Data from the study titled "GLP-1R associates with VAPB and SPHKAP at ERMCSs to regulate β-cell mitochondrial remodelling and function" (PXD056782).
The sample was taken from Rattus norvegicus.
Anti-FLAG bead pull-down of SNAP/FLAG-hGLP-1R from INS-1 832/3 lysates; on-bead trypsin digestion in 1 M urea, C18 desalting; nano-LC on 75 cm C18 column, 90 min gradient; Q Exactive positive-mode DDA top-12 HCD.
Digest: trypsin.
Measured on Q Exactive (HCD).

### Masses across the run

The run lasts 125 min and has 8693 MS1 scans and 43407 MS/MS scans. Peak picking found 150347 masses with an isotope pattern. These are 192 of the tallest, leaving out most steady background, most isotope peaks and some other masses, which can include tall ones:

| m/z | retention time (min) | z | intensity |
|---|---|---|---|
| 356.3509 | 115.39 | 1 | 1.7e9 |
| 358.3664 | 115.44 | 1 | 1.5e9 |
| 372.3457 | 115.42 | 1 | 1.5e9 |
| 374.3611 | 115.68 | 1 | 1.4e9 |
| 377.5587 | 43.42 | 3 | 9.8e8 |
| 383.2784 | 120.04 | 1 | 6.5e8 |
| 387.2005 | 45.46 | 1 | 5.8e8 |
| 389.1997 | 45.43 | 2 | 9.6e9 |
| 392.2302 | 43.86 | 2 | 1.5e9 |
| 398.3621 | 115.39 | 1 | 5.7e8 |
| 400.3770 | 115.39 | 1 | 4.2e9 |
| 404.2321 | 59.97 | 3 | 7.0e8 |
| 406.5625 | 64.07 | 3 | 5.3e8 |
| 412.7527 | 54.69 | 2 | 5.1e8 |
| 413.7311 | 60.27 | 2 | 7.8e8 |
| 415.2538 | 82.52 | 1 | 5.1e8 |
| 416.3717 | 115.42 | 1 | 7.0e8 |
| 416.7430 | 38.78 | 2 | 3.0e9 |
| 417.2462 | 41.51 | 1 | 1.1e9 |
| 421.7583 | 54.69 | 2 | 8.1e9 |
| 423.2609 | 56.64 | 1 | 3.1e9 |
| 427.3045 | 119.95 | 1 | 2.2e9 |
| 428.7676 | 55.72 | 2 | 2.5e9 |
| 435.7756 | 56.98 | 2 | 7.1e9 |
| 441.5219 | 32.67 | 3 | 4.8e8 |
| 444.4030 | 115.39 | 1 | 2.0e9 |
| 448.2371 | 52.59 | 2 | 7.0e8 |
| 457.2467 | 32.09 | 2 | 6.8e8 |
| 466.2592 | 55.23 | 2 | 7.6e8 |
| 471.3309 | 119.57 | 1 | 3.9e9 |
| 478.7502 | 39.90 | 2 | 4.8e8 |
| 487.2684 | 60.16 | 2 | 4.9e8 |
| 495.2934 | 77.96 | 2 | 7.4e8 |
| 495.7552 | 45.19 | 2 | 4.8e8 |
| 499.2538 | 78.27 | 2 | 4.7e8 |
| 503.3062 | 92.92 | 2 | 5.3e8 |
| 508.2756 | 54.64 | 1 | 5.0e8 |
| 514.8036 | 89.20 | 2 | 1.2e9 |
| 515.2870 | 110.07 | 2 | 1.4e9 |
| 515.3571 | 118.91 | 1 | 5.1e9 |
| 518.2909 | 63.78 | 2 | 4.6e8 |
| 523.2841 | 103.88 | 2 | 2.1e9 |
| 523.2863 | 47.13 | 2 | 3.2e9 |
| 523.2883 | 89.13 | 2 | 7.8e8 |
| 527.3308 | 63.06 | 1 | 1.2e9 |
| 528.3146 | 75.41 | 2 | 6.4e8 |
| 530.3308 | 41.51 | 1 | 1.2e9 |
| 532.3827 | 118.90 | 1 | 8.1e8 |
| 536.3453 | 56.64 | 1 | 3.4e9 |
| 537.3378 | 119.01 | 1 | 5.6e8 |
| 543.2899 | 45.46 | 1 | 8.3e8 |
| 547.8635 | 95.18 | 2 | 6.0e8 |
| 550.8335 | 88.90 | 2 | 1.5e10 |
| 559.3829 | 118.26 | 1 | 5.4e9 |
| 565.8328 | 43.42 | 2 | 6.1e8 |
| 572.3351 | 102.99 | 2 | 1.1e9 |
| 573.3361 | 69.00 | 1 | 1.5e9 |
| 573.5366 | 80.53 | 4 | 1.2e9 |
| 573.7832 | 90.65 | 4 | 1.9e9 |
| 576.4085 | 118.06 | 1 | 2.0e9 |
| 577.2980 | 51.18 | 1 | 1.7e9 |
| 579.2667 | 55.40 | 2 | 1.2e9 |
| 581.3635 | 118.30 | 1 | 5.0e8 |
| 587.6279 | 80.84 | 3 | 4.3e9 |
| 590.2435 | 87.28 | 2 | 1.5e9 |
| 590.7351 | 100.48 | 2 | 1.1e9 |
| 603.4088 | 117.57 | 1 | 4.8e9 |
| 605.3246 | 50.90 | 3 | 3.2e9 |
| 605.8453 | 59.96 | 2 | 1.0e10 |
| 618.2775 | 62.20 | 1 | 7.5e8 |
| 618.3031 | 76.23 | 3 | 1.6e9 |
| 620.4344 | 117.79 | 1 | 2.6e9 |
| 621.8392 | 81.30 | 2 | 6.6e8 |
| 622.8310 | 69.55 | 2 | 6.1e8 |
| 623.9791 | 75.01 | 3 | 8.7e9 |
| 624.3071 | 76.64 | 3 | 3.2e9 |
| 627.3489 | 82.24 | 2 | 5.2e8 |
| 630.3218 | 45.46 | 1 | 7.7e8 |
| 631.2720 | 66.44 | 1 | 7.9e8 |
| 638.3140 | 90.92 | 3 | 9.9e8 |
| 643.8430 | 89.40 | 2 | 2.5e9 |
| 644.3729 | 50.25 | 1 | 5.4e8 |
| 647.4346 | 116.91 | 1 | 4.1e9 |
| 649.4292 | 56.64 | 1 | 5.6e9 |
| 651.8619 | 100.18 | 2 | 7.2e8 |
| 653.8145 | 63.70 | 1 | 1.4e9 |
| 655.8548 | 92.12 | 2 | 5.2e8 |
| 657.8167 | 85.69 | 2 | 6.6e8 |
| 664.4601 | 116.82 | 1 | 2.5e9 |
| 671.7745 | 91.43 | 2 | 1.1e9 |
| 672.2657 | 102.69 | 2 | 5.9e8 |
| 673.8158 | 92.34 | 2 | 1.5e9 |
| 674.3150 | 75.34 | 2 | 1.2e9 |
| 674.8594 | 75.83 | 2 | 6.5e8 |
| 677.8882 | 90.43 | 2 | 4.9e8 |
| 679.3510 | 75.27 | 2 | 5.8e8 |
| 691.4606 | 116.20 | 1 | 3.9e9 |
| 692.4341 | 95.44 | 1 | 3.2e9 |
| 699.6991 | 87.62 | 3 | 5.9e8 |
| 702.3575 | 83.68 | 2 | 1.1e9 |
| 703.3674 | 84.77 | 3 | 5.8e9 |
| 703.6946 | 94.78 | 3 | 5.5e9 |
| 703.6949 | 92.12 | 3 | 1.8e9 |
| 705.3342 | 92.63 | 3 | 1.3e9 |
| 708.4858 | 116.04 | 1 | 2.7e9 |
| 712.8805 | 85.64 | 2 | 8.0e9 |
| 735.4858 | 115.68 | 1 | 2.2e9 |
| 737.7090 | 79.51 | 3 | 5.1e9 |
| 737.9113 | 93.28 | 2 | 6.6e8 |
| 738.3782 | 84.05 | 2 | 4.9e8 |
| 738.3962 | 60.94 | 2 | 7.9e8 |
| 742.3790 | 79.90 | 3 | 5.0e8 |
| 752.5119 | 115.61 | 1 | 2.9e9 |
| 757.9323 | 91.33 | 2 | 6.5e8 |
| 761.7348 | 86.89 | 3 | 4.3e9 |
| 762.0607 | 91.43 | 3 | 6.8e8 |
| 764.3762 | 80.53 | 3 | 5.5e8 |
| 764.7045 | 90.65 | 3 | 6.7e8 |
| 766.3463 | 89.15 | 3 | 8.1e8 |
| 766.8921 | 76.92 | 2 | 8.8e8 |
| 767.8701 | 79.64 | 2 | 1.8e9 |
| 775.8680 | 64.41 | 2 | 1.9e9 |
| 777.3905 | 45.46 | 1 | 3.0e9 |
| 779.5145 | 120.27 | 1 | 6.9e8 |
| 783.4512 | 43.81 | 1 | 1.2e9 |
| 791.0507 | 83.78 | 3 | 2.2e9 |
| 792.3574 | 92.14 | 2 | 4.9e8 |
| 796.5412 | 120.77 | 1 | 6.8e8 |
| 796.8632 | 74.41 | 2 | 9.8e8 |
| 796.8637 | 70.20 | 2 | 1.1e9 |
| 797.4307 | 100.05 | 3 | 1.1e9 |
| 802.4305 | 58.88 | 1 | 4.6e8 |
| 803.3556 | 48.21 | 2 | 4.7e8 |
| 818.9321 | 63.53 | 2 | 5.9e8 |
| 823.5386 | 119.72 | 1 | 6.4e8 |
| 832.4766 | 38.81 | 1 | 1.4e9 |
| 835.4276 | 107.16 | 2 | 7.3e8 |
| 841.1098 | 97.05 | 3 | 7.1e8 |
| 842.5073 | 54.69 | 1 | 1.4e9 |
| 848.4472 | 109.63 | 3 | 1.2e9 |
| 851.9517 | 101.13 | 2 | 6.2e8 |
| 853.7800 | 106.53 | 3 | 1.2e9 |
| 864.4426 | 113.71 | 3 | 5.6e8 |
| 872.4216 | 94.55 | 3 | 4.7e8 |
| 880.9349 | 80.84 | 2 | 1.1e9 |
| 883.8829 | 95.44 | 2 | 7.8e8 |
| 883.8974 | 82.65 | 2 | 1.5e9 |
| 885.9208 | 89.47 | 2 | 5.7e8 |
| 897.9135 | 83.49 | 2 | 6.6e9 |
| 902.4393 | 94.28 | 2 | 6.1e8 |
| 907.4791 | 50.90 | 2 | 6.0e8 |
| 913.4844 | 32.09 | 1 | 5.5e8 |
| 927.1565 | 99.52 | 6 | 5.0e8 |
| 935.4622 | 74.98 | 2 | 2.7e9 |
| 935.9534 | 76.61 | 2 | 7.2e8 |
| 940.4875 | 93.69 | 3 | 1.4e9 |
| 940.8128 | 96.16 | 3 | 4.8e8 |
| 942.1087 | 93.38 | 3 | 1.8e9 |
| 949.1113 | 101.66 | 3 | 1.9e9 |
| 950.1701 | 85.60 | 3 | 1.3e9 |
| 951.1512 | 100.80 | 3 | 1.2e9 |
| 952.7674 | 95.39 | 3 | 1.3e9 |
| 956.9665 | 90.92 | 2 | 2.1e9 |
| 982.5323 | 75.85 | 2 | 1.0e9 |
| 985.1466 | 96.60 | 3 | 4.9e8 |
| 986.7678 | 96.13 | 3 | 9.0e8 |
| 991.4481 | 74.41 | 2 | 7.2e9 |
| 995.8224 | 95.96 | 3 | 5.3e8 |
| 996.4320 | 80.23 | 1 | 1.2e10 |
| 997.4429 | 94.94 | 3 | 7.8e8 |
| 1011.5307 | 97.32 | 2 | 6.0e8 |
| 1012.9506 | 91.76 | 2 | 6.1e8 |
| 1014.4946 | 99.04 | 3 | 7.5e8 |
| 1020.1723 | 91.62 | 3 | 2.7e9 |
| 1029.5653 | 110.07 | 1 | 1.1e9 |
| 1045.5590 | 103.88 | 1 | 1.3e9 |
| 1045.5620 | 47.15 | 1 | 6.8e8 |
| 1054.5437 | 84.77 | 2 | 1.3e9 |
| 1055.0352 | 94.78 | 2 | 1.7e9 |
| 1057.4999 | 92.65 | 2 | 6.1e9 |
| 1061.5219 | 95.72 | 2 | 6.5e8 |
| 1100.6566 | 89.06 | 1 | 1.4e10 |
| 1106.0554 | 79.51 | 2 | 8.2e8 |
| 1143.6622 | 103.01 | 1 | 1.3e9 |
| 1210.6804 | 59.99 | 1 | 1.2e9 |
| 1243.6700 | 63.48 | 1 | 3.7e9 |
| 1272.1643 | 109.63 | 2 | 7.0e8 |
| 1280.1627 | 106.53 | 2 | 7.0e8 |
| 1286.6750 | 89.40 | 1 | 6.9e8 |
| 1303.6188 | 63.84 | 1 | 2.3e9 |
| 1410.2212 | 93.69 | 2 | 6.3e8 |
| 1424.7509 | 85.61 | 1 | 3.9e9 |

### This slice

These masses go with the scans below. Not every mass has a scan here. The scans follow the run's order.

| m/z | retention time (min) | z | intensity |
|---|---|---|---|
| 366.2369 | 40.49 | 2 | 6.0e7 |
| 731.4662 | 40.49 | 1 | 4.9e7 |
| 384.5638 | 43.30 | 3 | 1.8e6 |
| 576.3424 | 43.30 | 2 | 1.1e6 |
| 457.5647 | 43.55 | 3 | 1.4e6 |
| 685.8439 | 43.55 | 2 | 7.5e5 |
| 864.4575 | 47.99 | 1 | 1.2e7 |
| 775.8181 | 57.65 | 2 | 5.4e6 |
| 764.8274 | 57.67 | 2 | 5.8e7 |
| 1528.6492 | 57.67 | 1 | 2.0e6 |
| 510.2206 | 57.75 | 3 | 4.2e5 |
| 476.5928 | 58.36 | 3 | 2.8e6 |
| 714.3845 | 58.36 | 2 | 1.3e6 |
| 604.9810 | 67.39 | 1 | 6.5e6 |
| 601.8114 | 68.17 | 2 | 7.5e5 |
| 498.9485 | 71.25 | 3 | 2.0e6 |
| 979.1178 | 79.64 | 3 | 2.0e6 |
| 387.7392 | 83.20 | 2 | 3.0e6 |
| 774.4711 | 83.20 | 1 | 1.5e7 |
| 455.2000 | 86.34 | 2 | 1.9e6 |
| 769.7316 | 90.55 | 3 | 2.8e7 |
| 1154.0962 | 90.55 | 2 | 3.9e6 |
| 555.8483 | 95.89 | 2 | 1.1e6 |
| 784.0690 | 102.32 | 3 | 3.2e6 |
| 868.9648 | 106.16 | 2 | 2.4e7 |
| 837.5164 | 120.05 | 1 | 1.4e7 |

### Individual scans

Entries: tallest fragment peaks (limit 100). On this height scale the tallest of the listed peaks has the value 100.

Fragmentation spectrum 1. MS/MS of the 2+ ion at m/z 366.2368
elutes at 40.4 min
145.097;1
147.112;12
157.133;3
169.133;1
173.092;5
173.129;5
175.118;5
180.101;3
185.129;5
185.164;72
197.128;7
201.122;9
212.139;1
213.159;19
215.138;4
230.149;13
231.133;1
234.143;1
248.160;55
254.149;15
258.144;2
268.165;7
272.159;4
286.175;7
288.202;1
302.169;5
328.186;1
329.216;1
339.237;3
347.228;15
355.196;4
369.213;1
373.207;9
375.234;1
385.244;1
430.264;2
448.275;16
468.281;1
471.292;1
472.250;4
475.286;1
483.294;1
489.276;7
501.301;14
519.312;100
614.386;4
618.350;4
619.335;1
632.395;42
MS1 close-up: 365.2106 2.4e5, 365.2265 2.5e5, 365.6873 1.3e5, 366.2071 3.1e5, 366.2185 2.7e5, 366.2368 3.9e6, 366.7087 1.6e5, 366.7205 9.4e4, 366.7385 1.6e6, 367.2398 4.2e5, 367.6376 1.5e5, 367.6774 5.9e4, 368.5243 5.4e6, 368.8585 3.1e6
Fragment ions:
y1 +K 147.11
y2 +T 248.16
y3 +V 347.23
y4 +T 448.28
y5 +A 519.31
y6 +L 632.40
b2 +VL 213.16
b4 +AT 385.24
y2-H2O 230.15
y2-NH3 231.13
y3-H2O 329.22
y4-H2O 430.26
y5-H2O 501.30
y6-H2O 614.39
a2 185.16
int. AT-CO 145.10
int. LA-CO 157.13
int. AT 173.09
int. TV-CO 173.13
int. LA 185.13
int. TV 201.12
int. ATV-H2O 254.15
int. LAT-H2O 268.17
int. ATV 272.16
int. LAT 286.18
int. TVT 302.17
int. ATVT 373.21
Peptide: VLATVTK
Assignment confidence: confident

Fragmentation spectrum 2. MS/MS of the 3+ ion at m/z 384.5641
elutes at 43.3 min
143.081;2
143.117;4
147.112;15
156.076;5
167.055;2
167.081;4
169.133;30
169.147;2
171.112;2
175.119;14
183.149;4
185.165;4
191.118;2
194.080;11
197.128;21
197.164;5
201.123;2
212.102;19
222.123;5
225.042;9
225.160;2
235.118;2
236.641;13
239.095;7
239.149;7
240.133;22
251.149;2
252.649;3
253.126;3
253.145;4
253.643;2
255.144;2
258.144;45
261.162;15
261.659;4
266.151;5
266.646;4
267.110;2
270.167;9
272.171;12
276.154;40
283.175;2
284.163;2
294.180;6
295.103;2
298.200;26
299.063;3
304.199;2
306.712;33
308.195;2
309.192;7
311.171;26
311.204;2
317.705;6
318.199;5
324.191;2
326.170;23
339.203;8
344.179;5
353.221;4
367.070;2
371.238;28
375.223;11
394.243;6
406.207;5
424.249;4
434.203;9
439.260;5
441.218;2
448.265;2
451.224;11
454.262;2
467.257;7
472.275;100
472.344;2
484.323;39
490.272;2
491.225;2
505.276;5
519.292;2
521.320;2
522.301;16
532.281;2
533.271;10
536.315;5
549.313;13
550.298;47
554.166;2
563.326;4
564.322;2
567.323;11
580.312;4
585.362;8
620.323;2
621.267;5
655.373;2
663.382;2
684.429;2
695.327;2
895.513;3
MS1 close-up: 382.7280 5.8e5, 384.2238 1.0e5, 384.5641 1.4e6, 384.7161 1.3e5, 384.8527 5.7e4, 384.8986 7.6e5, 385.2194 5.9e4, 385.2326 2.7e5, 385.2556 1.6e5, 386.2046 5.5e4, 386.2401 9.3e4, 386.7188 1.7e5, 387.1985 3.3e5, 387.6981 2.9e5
Fragment ions:
y1 +K 147.11
y2 +E 276.15
y3 +V 375.22
y4 +P 472.28
y4^2 236.64
y5 +L 585.36
y6 +V 684.43
y8^2 +PN 448.27
b5 567.32
b5^2 284.16
y2-H2O 258.14
y4-H2O 454.26
y8-H2O^2 439.26
b2-H2O 239.15
b2-NH3 240.13
b4-NH3 451.22
b5-H2O 549.31
b5-NH3 550.30
b6-NH3 663.38
int. PNV 311.17
int. PVE 326.17
Peptide: QKPNVLPVEK
Assignment confidence: confident

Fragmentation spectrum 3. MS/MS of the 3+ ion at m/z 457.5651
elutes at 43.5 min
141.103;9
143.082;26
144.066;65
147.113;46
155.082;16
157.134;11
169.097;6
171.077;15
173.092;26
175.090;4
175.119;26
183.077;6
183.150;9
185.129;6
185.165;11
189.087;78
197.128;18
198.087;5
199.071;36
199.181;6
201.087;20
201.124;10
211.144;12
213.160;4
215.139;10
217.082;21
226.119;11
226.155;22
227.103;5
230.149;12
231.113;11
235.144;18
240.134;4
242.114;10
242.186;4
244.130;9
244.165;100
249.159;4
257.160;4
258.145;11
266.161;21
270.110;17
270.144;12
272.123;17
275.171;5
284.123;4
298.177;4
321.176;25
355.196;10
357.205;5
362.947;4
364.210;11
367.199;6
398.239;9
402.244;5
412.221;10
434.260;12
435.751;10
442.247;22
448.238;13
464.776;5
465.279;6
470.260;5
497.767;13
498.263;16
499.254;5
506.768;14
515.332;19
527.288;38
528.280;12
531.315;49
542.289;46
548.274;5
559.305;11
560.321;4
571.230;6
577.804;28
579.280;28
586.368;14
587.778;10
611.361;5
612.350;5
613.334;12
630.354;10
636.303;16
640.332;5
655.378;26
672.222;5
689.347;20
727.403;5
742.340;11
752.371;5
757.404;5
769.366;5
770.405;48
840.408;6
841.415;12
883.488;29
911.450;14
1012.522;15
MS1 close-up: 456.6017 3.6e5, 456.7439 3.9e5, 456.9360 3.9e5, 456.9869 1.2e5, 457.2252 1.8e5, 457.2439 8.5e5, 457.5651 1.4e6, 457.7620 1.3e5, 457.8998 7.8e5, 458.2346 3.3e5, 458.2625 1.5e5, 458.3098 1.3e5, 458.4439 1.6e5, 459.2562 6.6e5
Fragment ions:
y1 +K 147.11
y2 +P 244.17
y4 +PE 470.26
y5 +G 527.29
y6 +K 655.38
y7 +D 770.41
y8 +L 883.49
y8^2 442.25
y9 +E 1012.52
y9^2 506.77
y10^2 +A 542.29
y11^2 +A 577.80
b2 +DT 217.08
y2-H2O 226.16
y3-H2O 355.20
y9-H2O^2 497.77
y9-NH3^2 498.26
b2-H2O 199.07
b3-H2O 270.11
a2 189.09
int. TAA-H2O 226.12
int. TAA 244.13
int. AAE 272.12
int. GPE 284.12
int. KGPE 412.22
Peptide: DTAAELDKGPEPK
Assignment confidence: confident

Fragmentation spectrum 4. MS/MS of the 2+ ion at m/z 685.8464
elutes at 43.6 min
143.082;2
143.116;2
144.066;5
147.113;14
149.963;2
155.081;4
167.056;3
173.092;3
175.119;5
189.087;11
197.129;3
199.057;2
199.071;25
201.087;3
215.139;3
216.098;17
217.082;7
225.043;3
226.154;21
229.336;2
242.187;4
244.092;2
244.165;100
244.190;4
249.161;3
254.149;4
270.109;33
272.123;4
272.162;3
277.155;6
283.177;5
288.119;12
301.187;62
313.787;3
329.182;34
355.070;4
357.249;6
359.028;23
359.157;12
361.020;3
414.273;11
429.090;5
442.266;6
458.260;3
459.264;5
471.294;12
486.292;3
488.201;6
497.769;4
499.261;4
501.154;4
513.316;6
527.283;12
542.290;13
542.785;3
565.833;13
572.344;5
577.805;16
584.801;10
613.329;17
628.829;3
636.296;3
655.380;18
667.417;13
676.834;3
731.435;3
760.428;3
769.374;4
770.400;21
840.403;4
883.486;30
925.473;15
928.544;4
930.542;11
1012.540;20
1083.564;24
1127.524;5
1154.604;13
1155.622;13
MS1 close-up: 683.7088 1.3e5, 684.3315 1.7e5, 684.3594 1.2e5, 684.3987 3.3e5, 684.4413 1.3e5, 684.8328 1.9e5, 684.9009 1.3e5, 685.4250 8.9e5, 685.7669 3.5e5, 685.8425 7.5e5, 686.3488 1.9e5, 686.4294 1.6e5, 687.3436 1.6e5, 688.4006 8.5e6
The same neutral mass as scan 3, in a different charge state and at about the same time. Recurring here: scan 3's y2, y5, y6, y7, y8, y9, y10^2 and y11^2.
Fragment ions:
y1 +K 147.11
y2 +P 244.17
y5 +GPE 527.28
y6 +K 655.38
y7 +D 770.40
y8 +L 883.49
y9 +E 1012.54
y10 +A 1083.56
y10^2 542.29
y11 +A 1154.60
y11^2 577.81
b2 +DT 217.08
b3 +A 288.12
b4 +A 359.16
b5 +E 488.20
b11 1127.52
y2-H2O 226.15
y9-H2O^2 497.77
b2-H2O 199.07
b3-H2O 270.11
a2 189.09
prec-H2O^2 676.83
int. AA 143.08
int. GP 155.08
int. TA 173.09
int. AE 201.09
int. AAE 272.12
int. KGP 283.18
Peptide: DTAAELDKGPEPK
Assignment confidence: confident

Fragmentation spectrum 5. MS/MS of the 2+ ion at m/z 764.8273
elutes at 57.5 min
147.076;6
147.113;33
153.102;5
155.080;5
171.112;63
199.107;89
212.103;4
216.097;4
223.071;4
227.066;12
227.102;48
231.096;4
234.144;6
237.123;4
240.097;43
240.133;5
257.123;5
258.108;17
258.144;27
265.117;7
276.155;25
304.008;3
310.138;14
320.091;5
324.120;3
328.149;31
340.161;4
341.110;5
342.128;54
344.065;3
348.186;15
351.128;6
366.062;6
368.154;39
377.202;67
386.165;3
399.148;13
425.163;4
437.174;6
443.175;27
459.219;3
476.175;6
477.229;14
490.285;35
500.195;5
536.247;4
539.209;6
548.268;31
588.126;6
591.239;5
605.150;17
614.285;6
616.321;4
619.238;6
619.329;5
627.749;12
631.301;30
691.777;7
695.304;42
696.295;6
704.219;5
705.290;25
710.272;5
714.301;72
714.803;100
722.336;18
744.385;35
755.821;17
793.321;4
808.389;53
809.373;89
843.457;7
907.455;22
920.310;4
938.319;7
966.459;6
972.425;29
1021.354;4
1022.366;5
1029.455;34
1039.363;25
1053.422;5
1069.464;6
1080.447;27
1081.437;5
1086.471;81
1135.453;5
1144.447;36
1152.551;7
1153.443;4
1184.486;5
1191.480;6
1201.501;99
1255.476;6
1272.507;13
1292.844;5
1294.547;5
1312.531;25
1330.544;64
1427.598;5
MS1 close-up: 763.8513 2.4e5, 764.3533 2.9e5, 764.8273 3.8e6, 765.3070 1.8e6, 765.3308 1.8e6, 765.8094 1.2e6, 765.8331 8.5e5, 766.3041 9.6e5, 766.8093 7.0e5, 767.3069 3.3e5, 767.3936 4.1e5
Fragment ions:
y1 +K 147.11
y2 +E 276.16
y3 +T 377.20
y4 +I 490.29
y5 +E 619.33
y6 +C 722.34
y7 +S 809.37
y8 +Y 972.43
y9 +G 1029.46
y10 +G 1086.47
y11 +D 1201.50
y12 +E 1330.54
y13 +P 1427.60
y13^2 714.30
b2 +TP 199.11
b3 +E 328.15
b4 +D 443.18
b5 +G 500.20
b10 1039.36
y2-H2O 258.14
y11-NH3 1184.49
y12-H2O 1312.53
y13-H2O^2 705.29
b3-H2O 310.14
b4-H2O 425.16
b6-H2O 539.21
b10-H2O 1021.35
a2 171.11
prec-H2O^2 755.82
int. PE 227.10
int. TE 231.10
int. SCE 320.09
int. PED-H2O 324.12
int. PED 342.13
int. PEDG 399.15
int. PEDGGY 619.24
y13^2 iso1 714.80
b10-H2O iso1 1022.37
Peptide: TPEDGGYSCEITEK
Assignment confidence: confident

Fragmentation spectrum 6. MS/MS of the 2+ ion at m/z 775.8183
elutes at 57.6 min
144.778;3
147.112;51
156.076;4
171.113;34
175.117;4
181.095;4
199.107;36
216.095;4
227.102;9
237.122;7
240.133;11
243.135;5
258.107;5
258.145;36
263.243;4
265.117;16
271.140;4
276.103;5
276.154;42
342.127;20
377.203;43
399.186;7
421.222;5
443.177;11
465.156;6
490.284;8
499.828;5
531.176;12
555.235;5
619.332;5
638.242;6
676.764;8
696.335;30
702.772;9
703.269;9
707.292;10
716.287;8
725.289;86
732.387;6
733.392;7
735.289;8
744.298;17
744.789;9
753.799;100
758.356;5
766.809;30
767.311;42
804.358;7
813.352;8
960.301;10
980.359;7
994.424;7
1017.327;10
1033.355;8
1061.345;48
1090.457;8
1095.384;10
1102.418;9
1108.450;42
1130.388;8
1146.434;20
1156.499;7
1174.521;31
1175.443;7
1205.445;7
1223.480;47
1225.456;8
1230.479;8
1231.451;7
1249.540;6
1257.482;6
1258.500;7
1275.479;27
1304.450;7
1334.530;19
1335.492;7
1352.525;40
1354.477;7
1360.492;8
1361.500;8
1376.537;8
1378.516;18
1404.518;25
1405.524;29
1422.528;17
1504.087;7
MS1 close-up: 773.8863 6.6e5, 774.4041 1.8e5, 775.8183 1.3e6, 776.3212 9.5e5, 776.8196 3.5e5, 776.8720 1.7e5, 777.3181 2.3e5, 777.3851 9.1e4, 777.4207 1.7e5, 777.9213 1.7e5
Compared with scan 5, this peptide measures about 21.98 Da heavier. Recurring here: scan 5's b2, b4, y1, y2, y3 and y4. Moved by the same mass: that scan's b10 to 1061.35, y8 to 994.42, y10 to 1108.45, y11 to 1223.48, y12 to 1352.53.
Fragment ions:
y1 +K 147.11
y2 +E 276.15
y3 +T 377.20
y4 +I 490.28
y8 994.42
y10 +GG 1108.45
y11 +D 1223.48
y12 +E 1352.53
y12^2 676.76
y13^2 +P 725.29
b2 +TP 199.11
b4 +ED 443.18
b10 1061.35
b12 +IT 1275.48
b13 +E 1404.52
y2-H2O 258.15
y7-H2O 813.35
y10-H2O 1090.46
y12-H2O 1334.53
y12-NH3 1335.49
y13-H2O^2 716.29
b2-H2O 181.10
b12-H2O 1257.48
a2 171.11
a10 1033.36
prec-H2O^2 766.81
prec-NH3^2 767.31
int. PE 227.10
int. E(na)I-CO 237.12
int. E(na)I 265.12
int. PED 342.13
b13 iso1 1405.52
Peptide: TPEDGGYSCEITEK with a sodium ion in place of a proton (+21.982 Da) (unlocalised)
Assignment confidence: fairly confident

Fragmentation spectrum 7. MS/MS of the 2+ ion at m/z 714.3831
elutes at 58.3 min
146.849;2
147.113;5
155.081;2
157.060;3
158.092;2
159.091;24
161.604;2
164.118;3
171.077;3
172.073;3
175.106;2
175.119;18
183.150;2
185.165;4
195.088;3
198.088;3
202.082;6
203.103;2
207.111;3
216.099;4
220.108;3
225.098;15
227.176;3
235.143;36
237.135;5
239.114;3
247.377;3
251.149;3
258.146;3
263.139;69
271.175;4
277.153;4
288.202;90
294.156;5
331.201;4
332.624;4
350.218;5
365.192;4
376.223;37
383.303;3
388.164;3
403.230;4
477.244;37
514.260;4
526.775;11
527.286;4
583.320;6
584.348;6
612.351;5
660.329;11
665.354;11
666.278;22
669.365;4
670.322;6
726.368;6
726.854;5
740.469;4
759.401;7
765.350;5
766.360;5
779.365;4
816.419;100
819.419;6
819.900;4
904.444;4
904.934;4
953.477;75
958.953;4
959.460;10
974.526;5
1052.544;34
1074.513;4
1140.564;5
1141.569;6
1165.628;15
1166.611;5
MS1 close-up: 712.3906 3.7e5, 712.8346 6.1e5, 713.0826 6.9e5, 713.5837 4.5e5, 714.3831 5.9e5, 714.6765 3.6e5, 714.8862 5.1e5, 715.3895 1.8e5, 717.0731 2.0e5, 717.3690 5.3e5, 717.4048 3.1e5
Fragment ions:
y1 +R 175.12
y2 +L 288.20
y3 +D 403.23
y5 +QE 660.33
y6 +V 759.40
y7 +G 816.42
y8 +H 953.48
y8^2 477.24
y9 +V 1052.54
y9^2 526.78
y10 +I 1165.63
y10^2 583.32
b2 +VY 263.14
b3 +I 376.22
b5 +VH 612.35
b6 +G 669.37
b10 1140.56
y1-NH3 158.09
y2-NH3 271.18
y4-H2O 514.26
a2 235.14
int. HG 195.09
int. VH 237.14
int. YI 277.15
int. VHG 294.16
int. IVH 350.22
b10 iso1 1141.57
Peptide: VYIVHGVQEDLR
Assignment confidence: confident

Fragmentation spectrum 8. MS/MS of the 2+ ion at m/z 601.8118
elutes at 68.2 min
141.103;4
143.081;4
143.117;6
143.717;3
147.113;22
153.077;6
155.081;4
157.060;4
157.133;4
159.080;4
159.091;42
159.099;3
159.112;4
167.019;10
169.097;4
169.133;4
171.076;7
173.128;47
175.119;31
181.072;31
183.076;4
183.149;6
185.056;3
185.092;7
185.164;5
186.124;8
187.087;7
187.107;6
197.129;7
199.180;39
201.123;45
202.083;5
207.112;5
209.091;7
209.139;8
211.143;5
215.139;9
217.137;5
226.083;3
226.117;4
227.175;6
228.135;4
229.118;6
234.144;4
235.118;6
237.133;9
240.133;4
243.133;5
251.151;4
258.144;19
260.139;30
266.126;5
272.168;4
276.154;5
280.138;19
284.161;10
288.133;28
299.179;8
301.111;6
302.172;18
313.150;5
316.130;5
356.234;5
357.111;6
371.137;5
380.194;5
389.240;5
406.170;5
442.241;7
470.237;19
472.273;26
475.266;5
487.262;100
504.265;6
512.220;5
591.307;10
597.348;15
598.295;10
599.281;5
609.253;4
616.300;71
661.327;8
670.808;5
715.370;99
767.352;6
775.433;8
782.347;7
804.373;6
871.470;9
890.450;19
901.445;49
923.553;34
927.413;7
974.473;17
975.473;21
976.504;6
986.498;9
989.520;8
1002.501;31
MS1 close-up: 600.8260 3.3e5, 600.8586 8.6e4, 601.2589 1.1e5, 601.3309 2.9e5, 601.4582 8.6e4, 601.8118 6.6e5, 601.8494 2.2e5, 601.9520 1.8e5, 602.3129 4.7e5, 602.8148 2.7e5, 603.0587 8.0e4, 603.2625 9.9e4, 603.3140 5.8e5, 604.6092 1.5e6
Fragment ions:
y1 +R 175.12
y5 487.26
y6 +E 616.30
y7 +V 715.37
y8 +W 901.45
y9 +T 1002.50
b2 +SL 201.12
b3 +T 302.17
y6-H2O 598.30
y6-NH3 599.28
b3-H2O 284.16
b4-H2O 470.24
a2 173.13
int. PA-CO 141.10
int. PA 169.10
int. LT-H2O 197.13
int. LT 215.14
int. PAG 226.12
int. VE 229.12
int. TW-CO 260.14
int. TW 288.13
int. PAGS 313.15
immonium W 159.09
Peptide: SLTWVEPAGSR
Assignment confidence: confident

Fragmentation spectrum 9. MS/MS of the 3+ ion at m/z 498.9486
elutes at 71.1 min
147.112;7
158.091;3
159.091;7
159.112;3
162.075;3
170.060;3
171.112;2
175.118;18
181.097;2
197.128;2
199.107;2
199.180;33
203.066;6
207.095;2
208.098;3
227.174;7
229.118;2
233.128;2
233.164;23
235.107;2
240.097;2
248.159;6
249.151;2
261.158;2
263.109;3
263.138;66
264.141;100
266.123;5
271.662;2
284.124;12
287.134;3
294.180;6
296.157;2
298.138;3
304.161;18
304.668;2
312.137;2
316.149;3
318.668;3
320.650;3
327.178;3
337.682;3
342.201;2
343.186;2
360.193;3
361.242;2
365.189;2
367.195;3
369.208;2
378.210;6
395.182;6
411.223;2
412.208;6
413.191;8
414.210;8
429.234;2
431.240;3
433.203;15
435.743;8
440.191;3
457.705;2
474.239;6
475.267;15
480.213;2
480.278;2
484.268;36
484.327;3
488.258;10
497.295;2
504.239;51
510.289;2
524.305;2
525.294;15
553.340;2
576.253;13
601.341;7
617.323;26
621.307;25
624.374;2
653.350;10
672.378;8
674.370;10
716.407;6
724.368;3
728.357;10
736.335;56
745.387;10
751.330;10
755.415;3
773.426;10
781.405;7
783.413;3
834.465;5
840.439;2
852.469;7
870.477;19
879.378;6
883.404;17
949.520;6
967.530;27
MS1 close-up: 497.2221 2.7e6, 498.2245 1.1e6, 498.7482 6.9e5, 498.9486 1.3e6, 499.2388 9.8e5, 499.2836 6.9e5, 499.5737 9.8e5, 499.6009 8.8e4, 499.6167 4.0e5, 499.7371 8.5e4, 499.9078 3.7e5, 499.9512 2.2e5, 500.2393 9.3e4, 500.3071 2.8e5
Fragment ions:
y1 +K 147.11
y2 +F 294.18
y3 +H 431.24
y4 +G 488.26
y5 +I 601.34
y6 +A 672.38
y7 +T 773.43
y8 +P 870.48
y8^2 435.74
y9 +P 967.53
y9^2 484.27
b2 +LL 227.17
b3 +D 342.20
b4 +S 429.23
y3-NH3 414.21
y7-H2O 755.42
y7-H2O^2 378.21
y8-H2O 852.47
y9-H2O 949.52
y9-H2O^2 475.27
y10-NH3^2 525.29
b4-H2O 411.22
b5-H2O 510.29
a2 199.18
int. PPT 296.16
int. LDS-H2O 298.14
int. LDS 316.15
int. PPTA 367.20
int. PPTAI 480.28
Peptide: LLDSVPPTAIGHFK
Assignment confidence: confident
Probably mixed in: LFDFNNAR (2+), giving y1 175.12, b2 261.16, y4 474.24, y5 621.31, y6 736.34, y7 883.40

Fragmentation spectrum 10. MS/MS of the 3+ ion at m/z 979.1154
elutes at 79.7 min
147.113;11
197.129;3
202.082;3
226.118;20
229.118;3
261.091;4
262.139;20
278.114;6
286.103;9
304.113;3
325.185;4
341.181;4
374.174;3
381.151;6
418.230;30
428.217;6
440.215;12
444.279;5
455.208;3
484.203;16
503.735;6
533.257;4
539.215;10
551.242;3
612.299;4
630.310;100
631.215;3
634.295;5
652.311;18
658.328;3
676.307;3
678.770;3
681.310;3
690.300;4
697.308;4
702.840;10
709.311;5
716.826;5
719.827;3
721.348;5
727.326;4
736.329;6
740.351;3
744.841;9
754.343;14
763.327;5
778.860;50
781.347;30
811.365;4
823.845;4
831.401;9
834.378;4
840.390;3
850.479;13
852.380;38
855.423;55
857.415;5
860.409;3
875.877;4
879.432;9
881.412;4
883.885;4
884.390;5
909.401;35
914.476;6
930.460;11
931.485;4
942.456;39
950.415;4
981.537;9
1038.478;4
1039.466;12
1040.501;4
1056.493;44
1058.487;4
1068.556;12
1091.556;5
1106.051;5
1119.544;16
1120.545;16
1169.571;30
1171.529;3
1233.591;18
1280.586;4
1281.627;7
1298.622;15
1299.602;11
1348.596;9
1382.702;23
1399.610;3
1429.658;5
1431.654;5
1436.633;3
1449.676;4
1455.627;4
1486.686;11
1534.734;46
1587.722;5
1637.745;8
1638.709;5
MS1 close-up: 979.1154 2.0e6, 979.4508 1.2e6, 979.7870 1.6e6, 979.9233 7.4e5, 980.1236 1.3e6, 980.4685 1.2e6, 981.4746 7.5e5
Fragment ions:
y1 +K 147.11
y2 +D 262.14
y4 +GV 418.23
y5 +D 533.26
y6 +P 630.31
y8 +PQ 855.42
y8^2 428.22
y9 +S 942.46
y10 +N 1056.49
y11 +L 1169.57
y12 +E 1298.62
y13 +M 1429.66
y14 +G 1486.69
y15 +T 1587.72
b3 +DQH 381.15
b5 +GT 539.22
b6 +L 652.31
b7 +E 781.35
b8 +A 852.38
b9 +G 909.40
b9^2 455.21
b10^2 +P 503.74
b11 +L 1119.54
b12 +N 1233.59
b13 +D 1348.60
b14 +T 1449.68
b16 +GM 1637.75
b17^2 +E 883.89
y6-H2O 612.30
y7-H2O 740.35
y10-H2O 1038.48
y10-NH3 1039.47
b6-H2O 634.30
b7-H2O 763.33
b8-H2O 834.38
b14-H2O 1431.65
b14-NH3^2 716.83
b15-H2O^2 744.84
a9 881.41
int. NS 202.08
int. PQ 226.12
int. ME 261.09
int. PLN 325.19
int. MEL 374.17
int. PLND 440.22
int. PDGVD 484.20
b17^2 iso1 884.39
b11 iso1 1120.55
Peptide: DQHGTLEAGPLNDTGMELNSPQPDGVDK
Assignment confidence: confident

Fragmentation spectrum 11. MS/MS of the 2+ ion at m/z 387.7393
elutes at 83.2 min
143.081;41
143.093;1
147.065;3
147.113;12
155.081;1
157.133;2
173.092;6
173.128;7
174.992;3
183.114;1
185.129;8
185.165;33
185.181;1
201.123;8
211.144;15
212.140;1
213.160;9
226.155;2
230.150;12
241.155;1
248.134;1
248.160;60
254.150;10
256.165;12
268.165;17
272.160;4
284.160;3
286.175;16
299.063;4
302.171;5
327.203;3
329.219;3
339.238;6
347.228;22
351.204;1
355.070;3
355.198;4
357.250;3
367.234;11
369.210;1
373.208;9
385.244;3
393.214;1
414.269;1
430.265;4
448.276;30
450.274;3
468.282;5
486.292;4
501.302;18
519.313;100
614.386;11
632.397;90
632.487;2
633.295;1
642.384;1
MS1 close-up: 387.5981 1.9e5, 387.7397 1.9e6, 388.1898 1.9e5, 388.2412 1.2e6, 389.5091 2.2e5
Relative to scan 1, the neutral mass is about 43.00 Da heavier. The peaks in common include scan 1's y1, y2, y3, y4, y5 and y6. Shifted by that mass: scan 1's b2 to 256.17.
Fragment ions:
y1 +K 147.11
y2 +T 248.16
y3 +V 347.23
y4 +T 448.28
y5 +A 519.31
y6 +L 632.40
b1 +(carb)-V 143.08
b2 +L 256.17
b3 +A 327.20
y2-H2O 230.15
y3-H2O 329.22
y4-H2O 430.27
y5-H2O 501.30
y6-H2O 614.39
int. AT-H2O 155.08
int. LA-CO 157.13
int. AT 173.09
int. TV-CO 173.13
int. TV-H2O 183.11
int. LA 185.13
int. TV 201.12
int. ATV-H2O 254.15
int. LAT-H2O 268.17
int. ATV 272.16
int. TVT-H2O 284.16
int. LAT 286.18
int. TVT 302.17
int. ATVT 373.21
int. LATV 385.24
Peptide: (carb)-VLATVTK
Assignment confidence: fairly confident

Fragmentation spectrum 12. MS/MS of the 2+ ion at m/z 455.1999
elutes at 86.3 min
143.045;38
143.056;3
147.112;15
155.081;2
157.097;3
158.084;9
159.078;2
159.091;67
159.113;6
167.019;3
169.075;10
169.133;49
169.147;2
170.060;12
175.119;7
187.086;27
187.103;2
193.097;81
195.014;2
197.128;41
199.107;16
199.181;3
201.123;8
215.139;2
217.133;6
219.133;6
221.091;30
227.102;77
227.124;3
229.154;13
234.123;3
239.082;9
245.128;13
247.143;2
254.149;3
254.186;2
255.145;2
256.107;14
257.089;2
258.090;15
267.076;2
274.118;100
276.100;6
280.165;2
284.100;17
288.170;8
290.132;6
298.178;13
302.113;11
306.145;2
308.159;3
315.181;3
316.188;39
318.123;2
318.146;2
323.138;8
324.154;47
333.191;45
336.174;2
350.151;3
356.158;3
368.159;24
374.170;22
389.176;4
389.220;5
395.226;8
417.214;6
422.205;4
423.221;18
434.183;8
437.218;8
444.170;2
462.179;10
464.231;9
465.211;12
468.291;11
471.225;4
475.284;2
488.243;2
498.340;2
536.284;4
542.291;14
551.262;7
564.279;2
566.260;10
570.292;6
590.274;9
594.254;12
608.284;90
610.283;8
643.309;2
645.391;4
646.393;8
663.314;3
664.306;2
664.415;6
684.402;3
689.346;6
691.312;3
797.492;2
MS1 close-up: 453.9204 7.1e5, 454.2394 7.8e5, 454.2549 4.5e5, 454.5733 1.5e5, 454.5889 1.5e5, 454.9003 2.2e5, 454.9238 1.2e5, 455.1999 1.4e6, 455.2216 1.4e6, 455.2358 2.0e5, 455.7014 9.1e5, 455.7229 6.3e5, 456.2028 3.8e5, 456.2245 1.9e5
Fragment ions:
y1 +K 147.11
y2 +W 333.19
y3 +M 464.23
y4 +S 551.26
y5 +G 608.28
b2 +DW 302.11
y2-H2O 315.18
y5-H2O 590.27
y6-NH3^2 389.18
b2-H2O 284.10
a2 274.12
int. GSM-H2O 258.09
int. GSM 276.10
int. WGSM 462.18
immonium W 159.09
Peptide: DWGSMWK
Assignment confidence: fairly confident

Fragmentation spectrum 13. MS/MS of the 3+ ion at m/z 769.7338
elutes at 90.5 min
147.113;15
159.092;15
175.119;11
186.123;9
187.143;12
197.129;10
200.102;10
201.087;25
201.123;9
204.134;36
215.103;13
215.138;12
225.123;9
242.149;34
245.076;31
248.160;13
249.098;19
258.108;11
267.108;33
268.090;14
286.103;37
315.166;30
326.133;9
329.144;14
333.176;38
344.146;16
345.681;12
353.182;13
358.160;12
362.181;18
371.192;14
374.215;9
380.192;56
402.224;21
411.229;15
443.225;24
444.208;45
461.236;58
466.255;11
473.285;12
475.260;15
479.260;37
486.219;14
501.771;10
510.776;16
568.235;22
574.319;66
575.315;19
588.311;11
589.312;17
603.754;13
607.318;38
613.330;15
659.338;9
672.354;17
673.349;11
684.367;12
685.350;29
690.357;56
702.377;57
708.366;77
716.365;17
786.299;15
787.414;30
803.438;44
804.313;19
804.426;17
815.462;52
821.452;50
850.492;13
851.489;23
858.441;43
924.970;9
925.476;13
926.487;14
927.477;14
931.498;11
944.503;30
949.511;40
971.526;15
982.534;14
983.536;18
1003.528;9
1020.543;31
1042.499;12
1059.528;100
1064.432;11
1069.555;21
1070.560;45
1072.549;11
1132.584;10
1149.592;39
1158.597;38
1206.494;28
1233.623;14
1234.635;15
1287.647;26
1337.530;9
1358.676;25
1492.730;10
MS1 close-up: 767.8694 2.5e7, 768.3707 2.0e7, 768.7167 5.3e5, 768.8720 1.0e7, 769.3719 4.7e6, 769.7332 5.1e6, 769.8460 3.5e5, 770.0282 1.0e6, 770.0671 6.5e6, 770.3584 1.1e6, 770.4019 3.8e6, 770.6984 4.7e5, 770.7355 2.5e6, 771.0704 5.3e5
Fragment ions:
y1 +K 147.11
y2 +G 204.13
y3 +E 333.18
y4 +Q 461.24
y5 +I 574.32
y6 +Q 702.38
y7 +L 815.46
y8 +E 944.50
y9 +D 1059.53
y10 +V 1158.60
y11 +E 1287.65
y12 +A 1358.68
b2 +EH 267.11
b3 +L 380.19
b4 +V 479.26
b5 +Q 607.32
b6 +T 708.37
b7 +L 821.45
b7^2 411.23
b8 +Q 949.51
b8^2 475.26
b9 +A 1020.54
b9^2 510.78
b10 +E 1149.59
b13 +VDE 1492.73
y2-H2O 186.12
y3-H2O 315.17
y4-H2O 443.23
y4-NH3 444.21
y6-H2O 684.37
y6-NH3 685.35
y8-H2O 926.49
y8-NH3 927.48
y9-NH3 1042.50
b2-H2O 249.10
b3-H2O 362.18
b5-H2O 589.31
b6-H2O 690.36
b6-H2O^2 345.68
b7-H2O 803.44
b7-NH3 804.43
b7-H2O^2 402.22
b8-H2O 931.50
b8-H2O^2 466.26
b9-NH3 1003.53
b9-H2O^2 501.77
int. TL-CO 187.14
int. TL-H2O 197.13
int. QA 200.10
int. AE 201.09
int. VD 215.10
int. TL 215.14
int. LQ 242.15
int. DE 245.08
int. QE 258.11
int. EVD-H2O 326.13
int. QAE 329.14
int. EVD 344.15
int. ELQ-H2O 353.18
int. DEL 358.16
int. ELQ 371.19
int. DELQ 486.22
Peptide: EHLVQTLQAEVDELQIQEGK
Assignment confidence: confident

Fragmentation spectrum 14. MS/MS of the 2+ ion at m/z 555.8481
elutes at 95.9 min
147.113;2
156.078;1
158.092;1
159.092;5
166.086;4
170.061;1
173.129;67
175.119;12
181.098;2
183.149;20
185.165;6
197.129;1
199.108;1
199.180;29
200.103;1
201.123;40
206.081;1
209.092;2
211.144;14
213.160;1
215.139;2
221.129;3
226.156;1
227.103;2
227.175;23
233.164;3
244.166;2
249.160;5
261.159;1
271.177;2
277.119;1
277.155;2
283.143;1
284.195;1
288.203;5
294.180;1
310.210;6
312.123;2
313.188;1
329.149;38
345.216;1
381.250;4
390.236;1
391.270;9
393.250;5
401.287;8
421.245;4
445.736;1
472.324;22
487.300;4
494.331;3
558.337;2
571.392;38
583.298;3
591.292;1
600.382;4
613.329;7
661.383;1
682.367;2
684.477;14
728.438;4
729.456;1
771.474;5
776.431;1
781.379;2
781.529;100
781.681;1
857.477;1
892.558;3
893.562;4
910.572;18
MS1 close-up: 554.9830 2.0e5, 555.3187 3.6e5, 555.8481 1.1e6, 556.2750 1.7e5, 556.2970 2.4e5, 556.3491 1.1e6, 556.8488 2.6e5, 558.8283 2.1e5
Fragment ions:
y1 +R 175.12
y2 +L 288.20
y3 +L 401.29
y4 +A 472.32
y5 +V 571.39
y6 +I 684.48
y7 +P 781.53
y7^2 391.27
y8 +E 910.57
b2 +SL 201.12
y1-NH3 158.09
y2-NH3 271.18
y8-H2O 892.56
a2 173.13
int. PI-CO 183.15
int. IV-CO 185.17
int. EP-CO 199.11
int. LL-CO 199.18
int. EP-H2O 209.09
int. PI 211.14
int. IV 213.16
int. EP 227.10
int. LL 227.18
int. IVA 284.20
int. PIV 310.21
int. PIVA 381.25
int. PIVAL 494.33
y8-H2O iso1 893.56
Peptide: SLEPIVALLR
Assignment confidence: confident

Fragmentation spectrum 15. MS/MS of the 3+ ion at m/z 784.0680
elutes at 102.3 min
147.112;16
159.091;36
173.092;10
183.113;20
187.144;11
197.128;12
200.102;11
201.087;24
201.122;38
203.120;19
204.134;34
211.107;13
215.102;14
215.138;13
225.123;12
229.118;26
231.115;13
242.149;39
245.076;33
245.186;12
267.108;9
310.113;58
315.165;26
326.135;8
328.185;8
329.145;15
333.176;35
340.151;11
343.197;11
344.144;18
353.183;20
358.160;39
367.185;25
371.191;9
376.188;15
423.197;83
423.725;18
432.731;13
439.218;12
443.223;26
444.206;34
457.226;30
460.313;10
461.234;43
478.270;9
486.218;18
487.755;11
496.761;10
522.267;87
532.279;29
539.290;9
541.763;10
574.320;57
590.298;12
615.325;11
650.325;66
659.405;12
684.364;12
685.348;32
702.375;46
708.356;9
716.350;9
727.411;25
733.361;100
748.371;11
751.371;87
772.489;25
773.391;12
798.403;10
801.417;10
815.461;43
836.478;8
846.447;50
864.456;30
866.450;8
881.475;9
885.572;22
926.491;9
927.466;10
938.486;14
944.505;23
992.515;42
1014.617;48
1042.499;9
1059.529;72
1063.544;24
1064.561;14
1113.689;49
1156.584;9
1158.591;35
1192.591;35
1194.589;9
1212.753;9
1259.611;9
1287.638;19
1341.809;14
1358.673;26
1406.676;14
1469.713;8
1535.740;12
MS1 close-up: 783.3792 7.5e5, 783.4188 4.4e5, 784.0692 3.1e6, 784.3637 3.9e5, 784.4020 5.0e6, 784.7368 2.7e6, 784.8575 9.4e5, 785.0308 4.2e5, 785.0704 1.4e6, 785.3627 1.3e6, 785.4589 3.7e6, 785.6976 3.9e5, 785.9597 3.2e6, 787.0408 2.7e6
Relative to scan 13, this peptide measures about 43.00 Da heavier. The peaks in common include that scan's y5, y6, y7, y8, y9, y10, y11 and y12. Shifted by that mass: scan 13's b2 to 310.11, b3 to 423.20, b4 to 522.27, b5 to 650.33, b6 to 751.37.
Fragment ions:
y1 +K 147.11
y2 +G 204.13
y3 +E 333.18
y4 +Q 461.23
y5 +I 574.32
y6 +Q 702.38
y7 +L 815.46
y8 +E 944.51
y9 +D 1059.53
y10 +V 1158.59
y11 +E 1287.64
y12 +A 1358.67
b2 +(carb)-EH 310.11
b3 +L 423.20
b4 +V 522.27
b5 +Q 650.33
b6 +T 751.37
b6^2 376.19
b7 +L 864.46
b7^2 432.73
b8 +Q 992.52
b8^2 496.76
b9 +A 1063.54
b9^2 532.28
b10 +E 1192.59
b12 +VD 1406.68
b13 +E 1535.74
y3-H2O 315.17
y4-H2O 443.22
y4-NH3 444.21
y6-H2O 684.36
y6-NH3 685.35
y8-H2O 926.49
y8-NH3 927.47
y9-NH3 1042.50
y13-NH3 1469.71
b6-H2O 733.36
b6-H2O^2 367.19
b7-H2O 846.45
b7-H2O^2 423.73
b8-H2O^2 487.76
int. AE-CO 173.09
int. TL-CO 187.14
int. TL-H2O 197.13
int. QA 200.10
int. AE 201.09
int. EV-CO 201.12
int. EV-H2O 211.11
int. VD 215.10
int. TL 215.14
int. EV 229.12
int. LQ 242.15
int. DE 245.08
int. EVD-H2O 326.14
int. QAE 329.15
int. DEL-H2O 340.15
int. QTL 343.20
int. EVD 344.14
int. ELQ-H2O 353.18
int. DEL 358.16
int. ELQ 371.19
int. VDEL 457.23
int. DELQ 486.22
Peptide: (carb)-EHLVQTLQAEVDELQIQEGK
Assignment confidence: leaning

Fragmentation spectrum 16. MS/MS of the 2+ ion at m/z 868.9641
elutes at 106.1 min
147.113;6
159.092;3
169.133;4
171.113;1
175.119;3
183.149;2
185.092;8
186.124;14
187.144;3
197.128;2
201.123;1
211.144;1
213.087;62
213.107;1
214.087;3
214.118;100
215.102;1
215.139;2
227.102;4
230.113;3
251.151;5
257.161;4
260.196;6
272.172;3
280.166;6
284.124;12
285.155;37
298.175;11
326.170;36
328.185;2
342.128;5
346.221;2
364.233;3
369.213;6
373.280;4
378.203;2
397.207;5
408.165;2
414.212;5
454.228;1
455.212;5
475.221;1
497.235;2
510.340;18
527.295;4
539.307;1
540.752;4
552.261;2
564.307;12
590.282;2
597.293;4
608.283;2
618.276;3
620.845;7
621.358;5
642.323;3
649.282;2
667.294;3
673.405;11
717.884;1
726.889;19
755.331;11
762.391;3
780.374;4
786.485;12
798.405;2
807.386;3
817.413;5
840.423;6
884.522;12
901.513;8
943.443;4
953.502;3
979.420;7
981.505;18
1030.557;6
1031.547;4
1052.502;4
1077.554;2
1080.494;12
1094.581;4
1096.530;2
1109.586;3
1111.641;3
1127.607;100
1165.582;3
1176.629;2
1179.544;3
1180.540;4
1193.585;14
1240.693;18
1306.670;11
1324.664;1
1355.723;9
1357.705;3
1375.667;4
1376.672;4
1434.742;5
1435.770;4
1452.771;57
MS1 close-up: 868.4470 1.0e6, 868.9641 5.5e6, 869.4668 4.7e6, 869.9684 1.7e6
Fragment ions: no assignments
Peptide: unknown

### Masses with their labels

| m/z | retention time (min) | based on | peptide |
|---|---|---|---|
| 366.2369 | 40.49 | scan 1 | VLATVTK |
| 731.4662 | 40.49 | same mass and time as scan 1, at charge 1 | VLATVTK |
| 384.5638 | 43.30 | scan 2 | QKPNVLPVEK |
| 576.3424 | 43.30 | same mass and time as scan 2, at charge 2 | QKPNVLPVEK |
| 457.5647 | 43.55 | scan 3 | DTAAELDKGPEPK |
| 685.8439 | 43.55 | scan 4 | DTAAELDKGPEPK |
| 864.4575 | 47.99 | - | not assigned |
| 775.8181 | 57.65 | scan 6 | TPEDGGYSCEITEK and a sodium ion in place of a proton (+21.982 Da), position not fixed by the fragments |
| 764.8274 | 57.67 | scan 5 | TPEDGGYSCEITEK |
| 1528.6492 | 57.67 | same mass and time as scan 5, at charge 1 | TPEDGGYSCEITEK |
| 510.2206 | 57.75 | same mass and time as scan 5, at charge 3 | TPEDGGYSCEITEK |
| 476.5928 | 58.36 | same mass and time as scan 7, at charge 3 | VYIVHGVQEDLR |
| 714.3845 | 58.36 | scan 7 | VYIVHGVQEDLR |
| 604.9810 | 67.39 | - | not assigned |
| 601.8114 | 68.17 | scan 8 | SLTWVEPAGSR |
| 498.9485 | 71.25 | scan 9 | LLDSVPPTAIGHFK |
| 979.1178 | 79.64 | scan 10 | DQHGTLEAGPLNDTGMELNSPQPDGVDK |
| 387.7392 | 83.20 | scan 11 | (carb)-VLATVTK |
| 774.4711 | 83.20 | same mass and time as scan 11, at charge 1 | (carb)-VLATVTK |
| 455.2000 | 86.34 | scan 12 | DWGSMWK |
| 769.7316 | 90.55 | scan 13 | EHLVQTLQAEVDELQIQEGK |
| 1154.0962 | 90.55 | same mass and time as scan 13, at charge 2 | EHLVQTLQAEVDELQIQEGK |
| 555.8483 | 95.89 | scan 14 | SLEPIVALLR |
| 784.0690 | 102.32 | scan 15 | (carb)-EHLVQTLQAEVDELQIQEGK (uncertain) |
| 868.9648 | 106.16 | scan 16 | not assigned |
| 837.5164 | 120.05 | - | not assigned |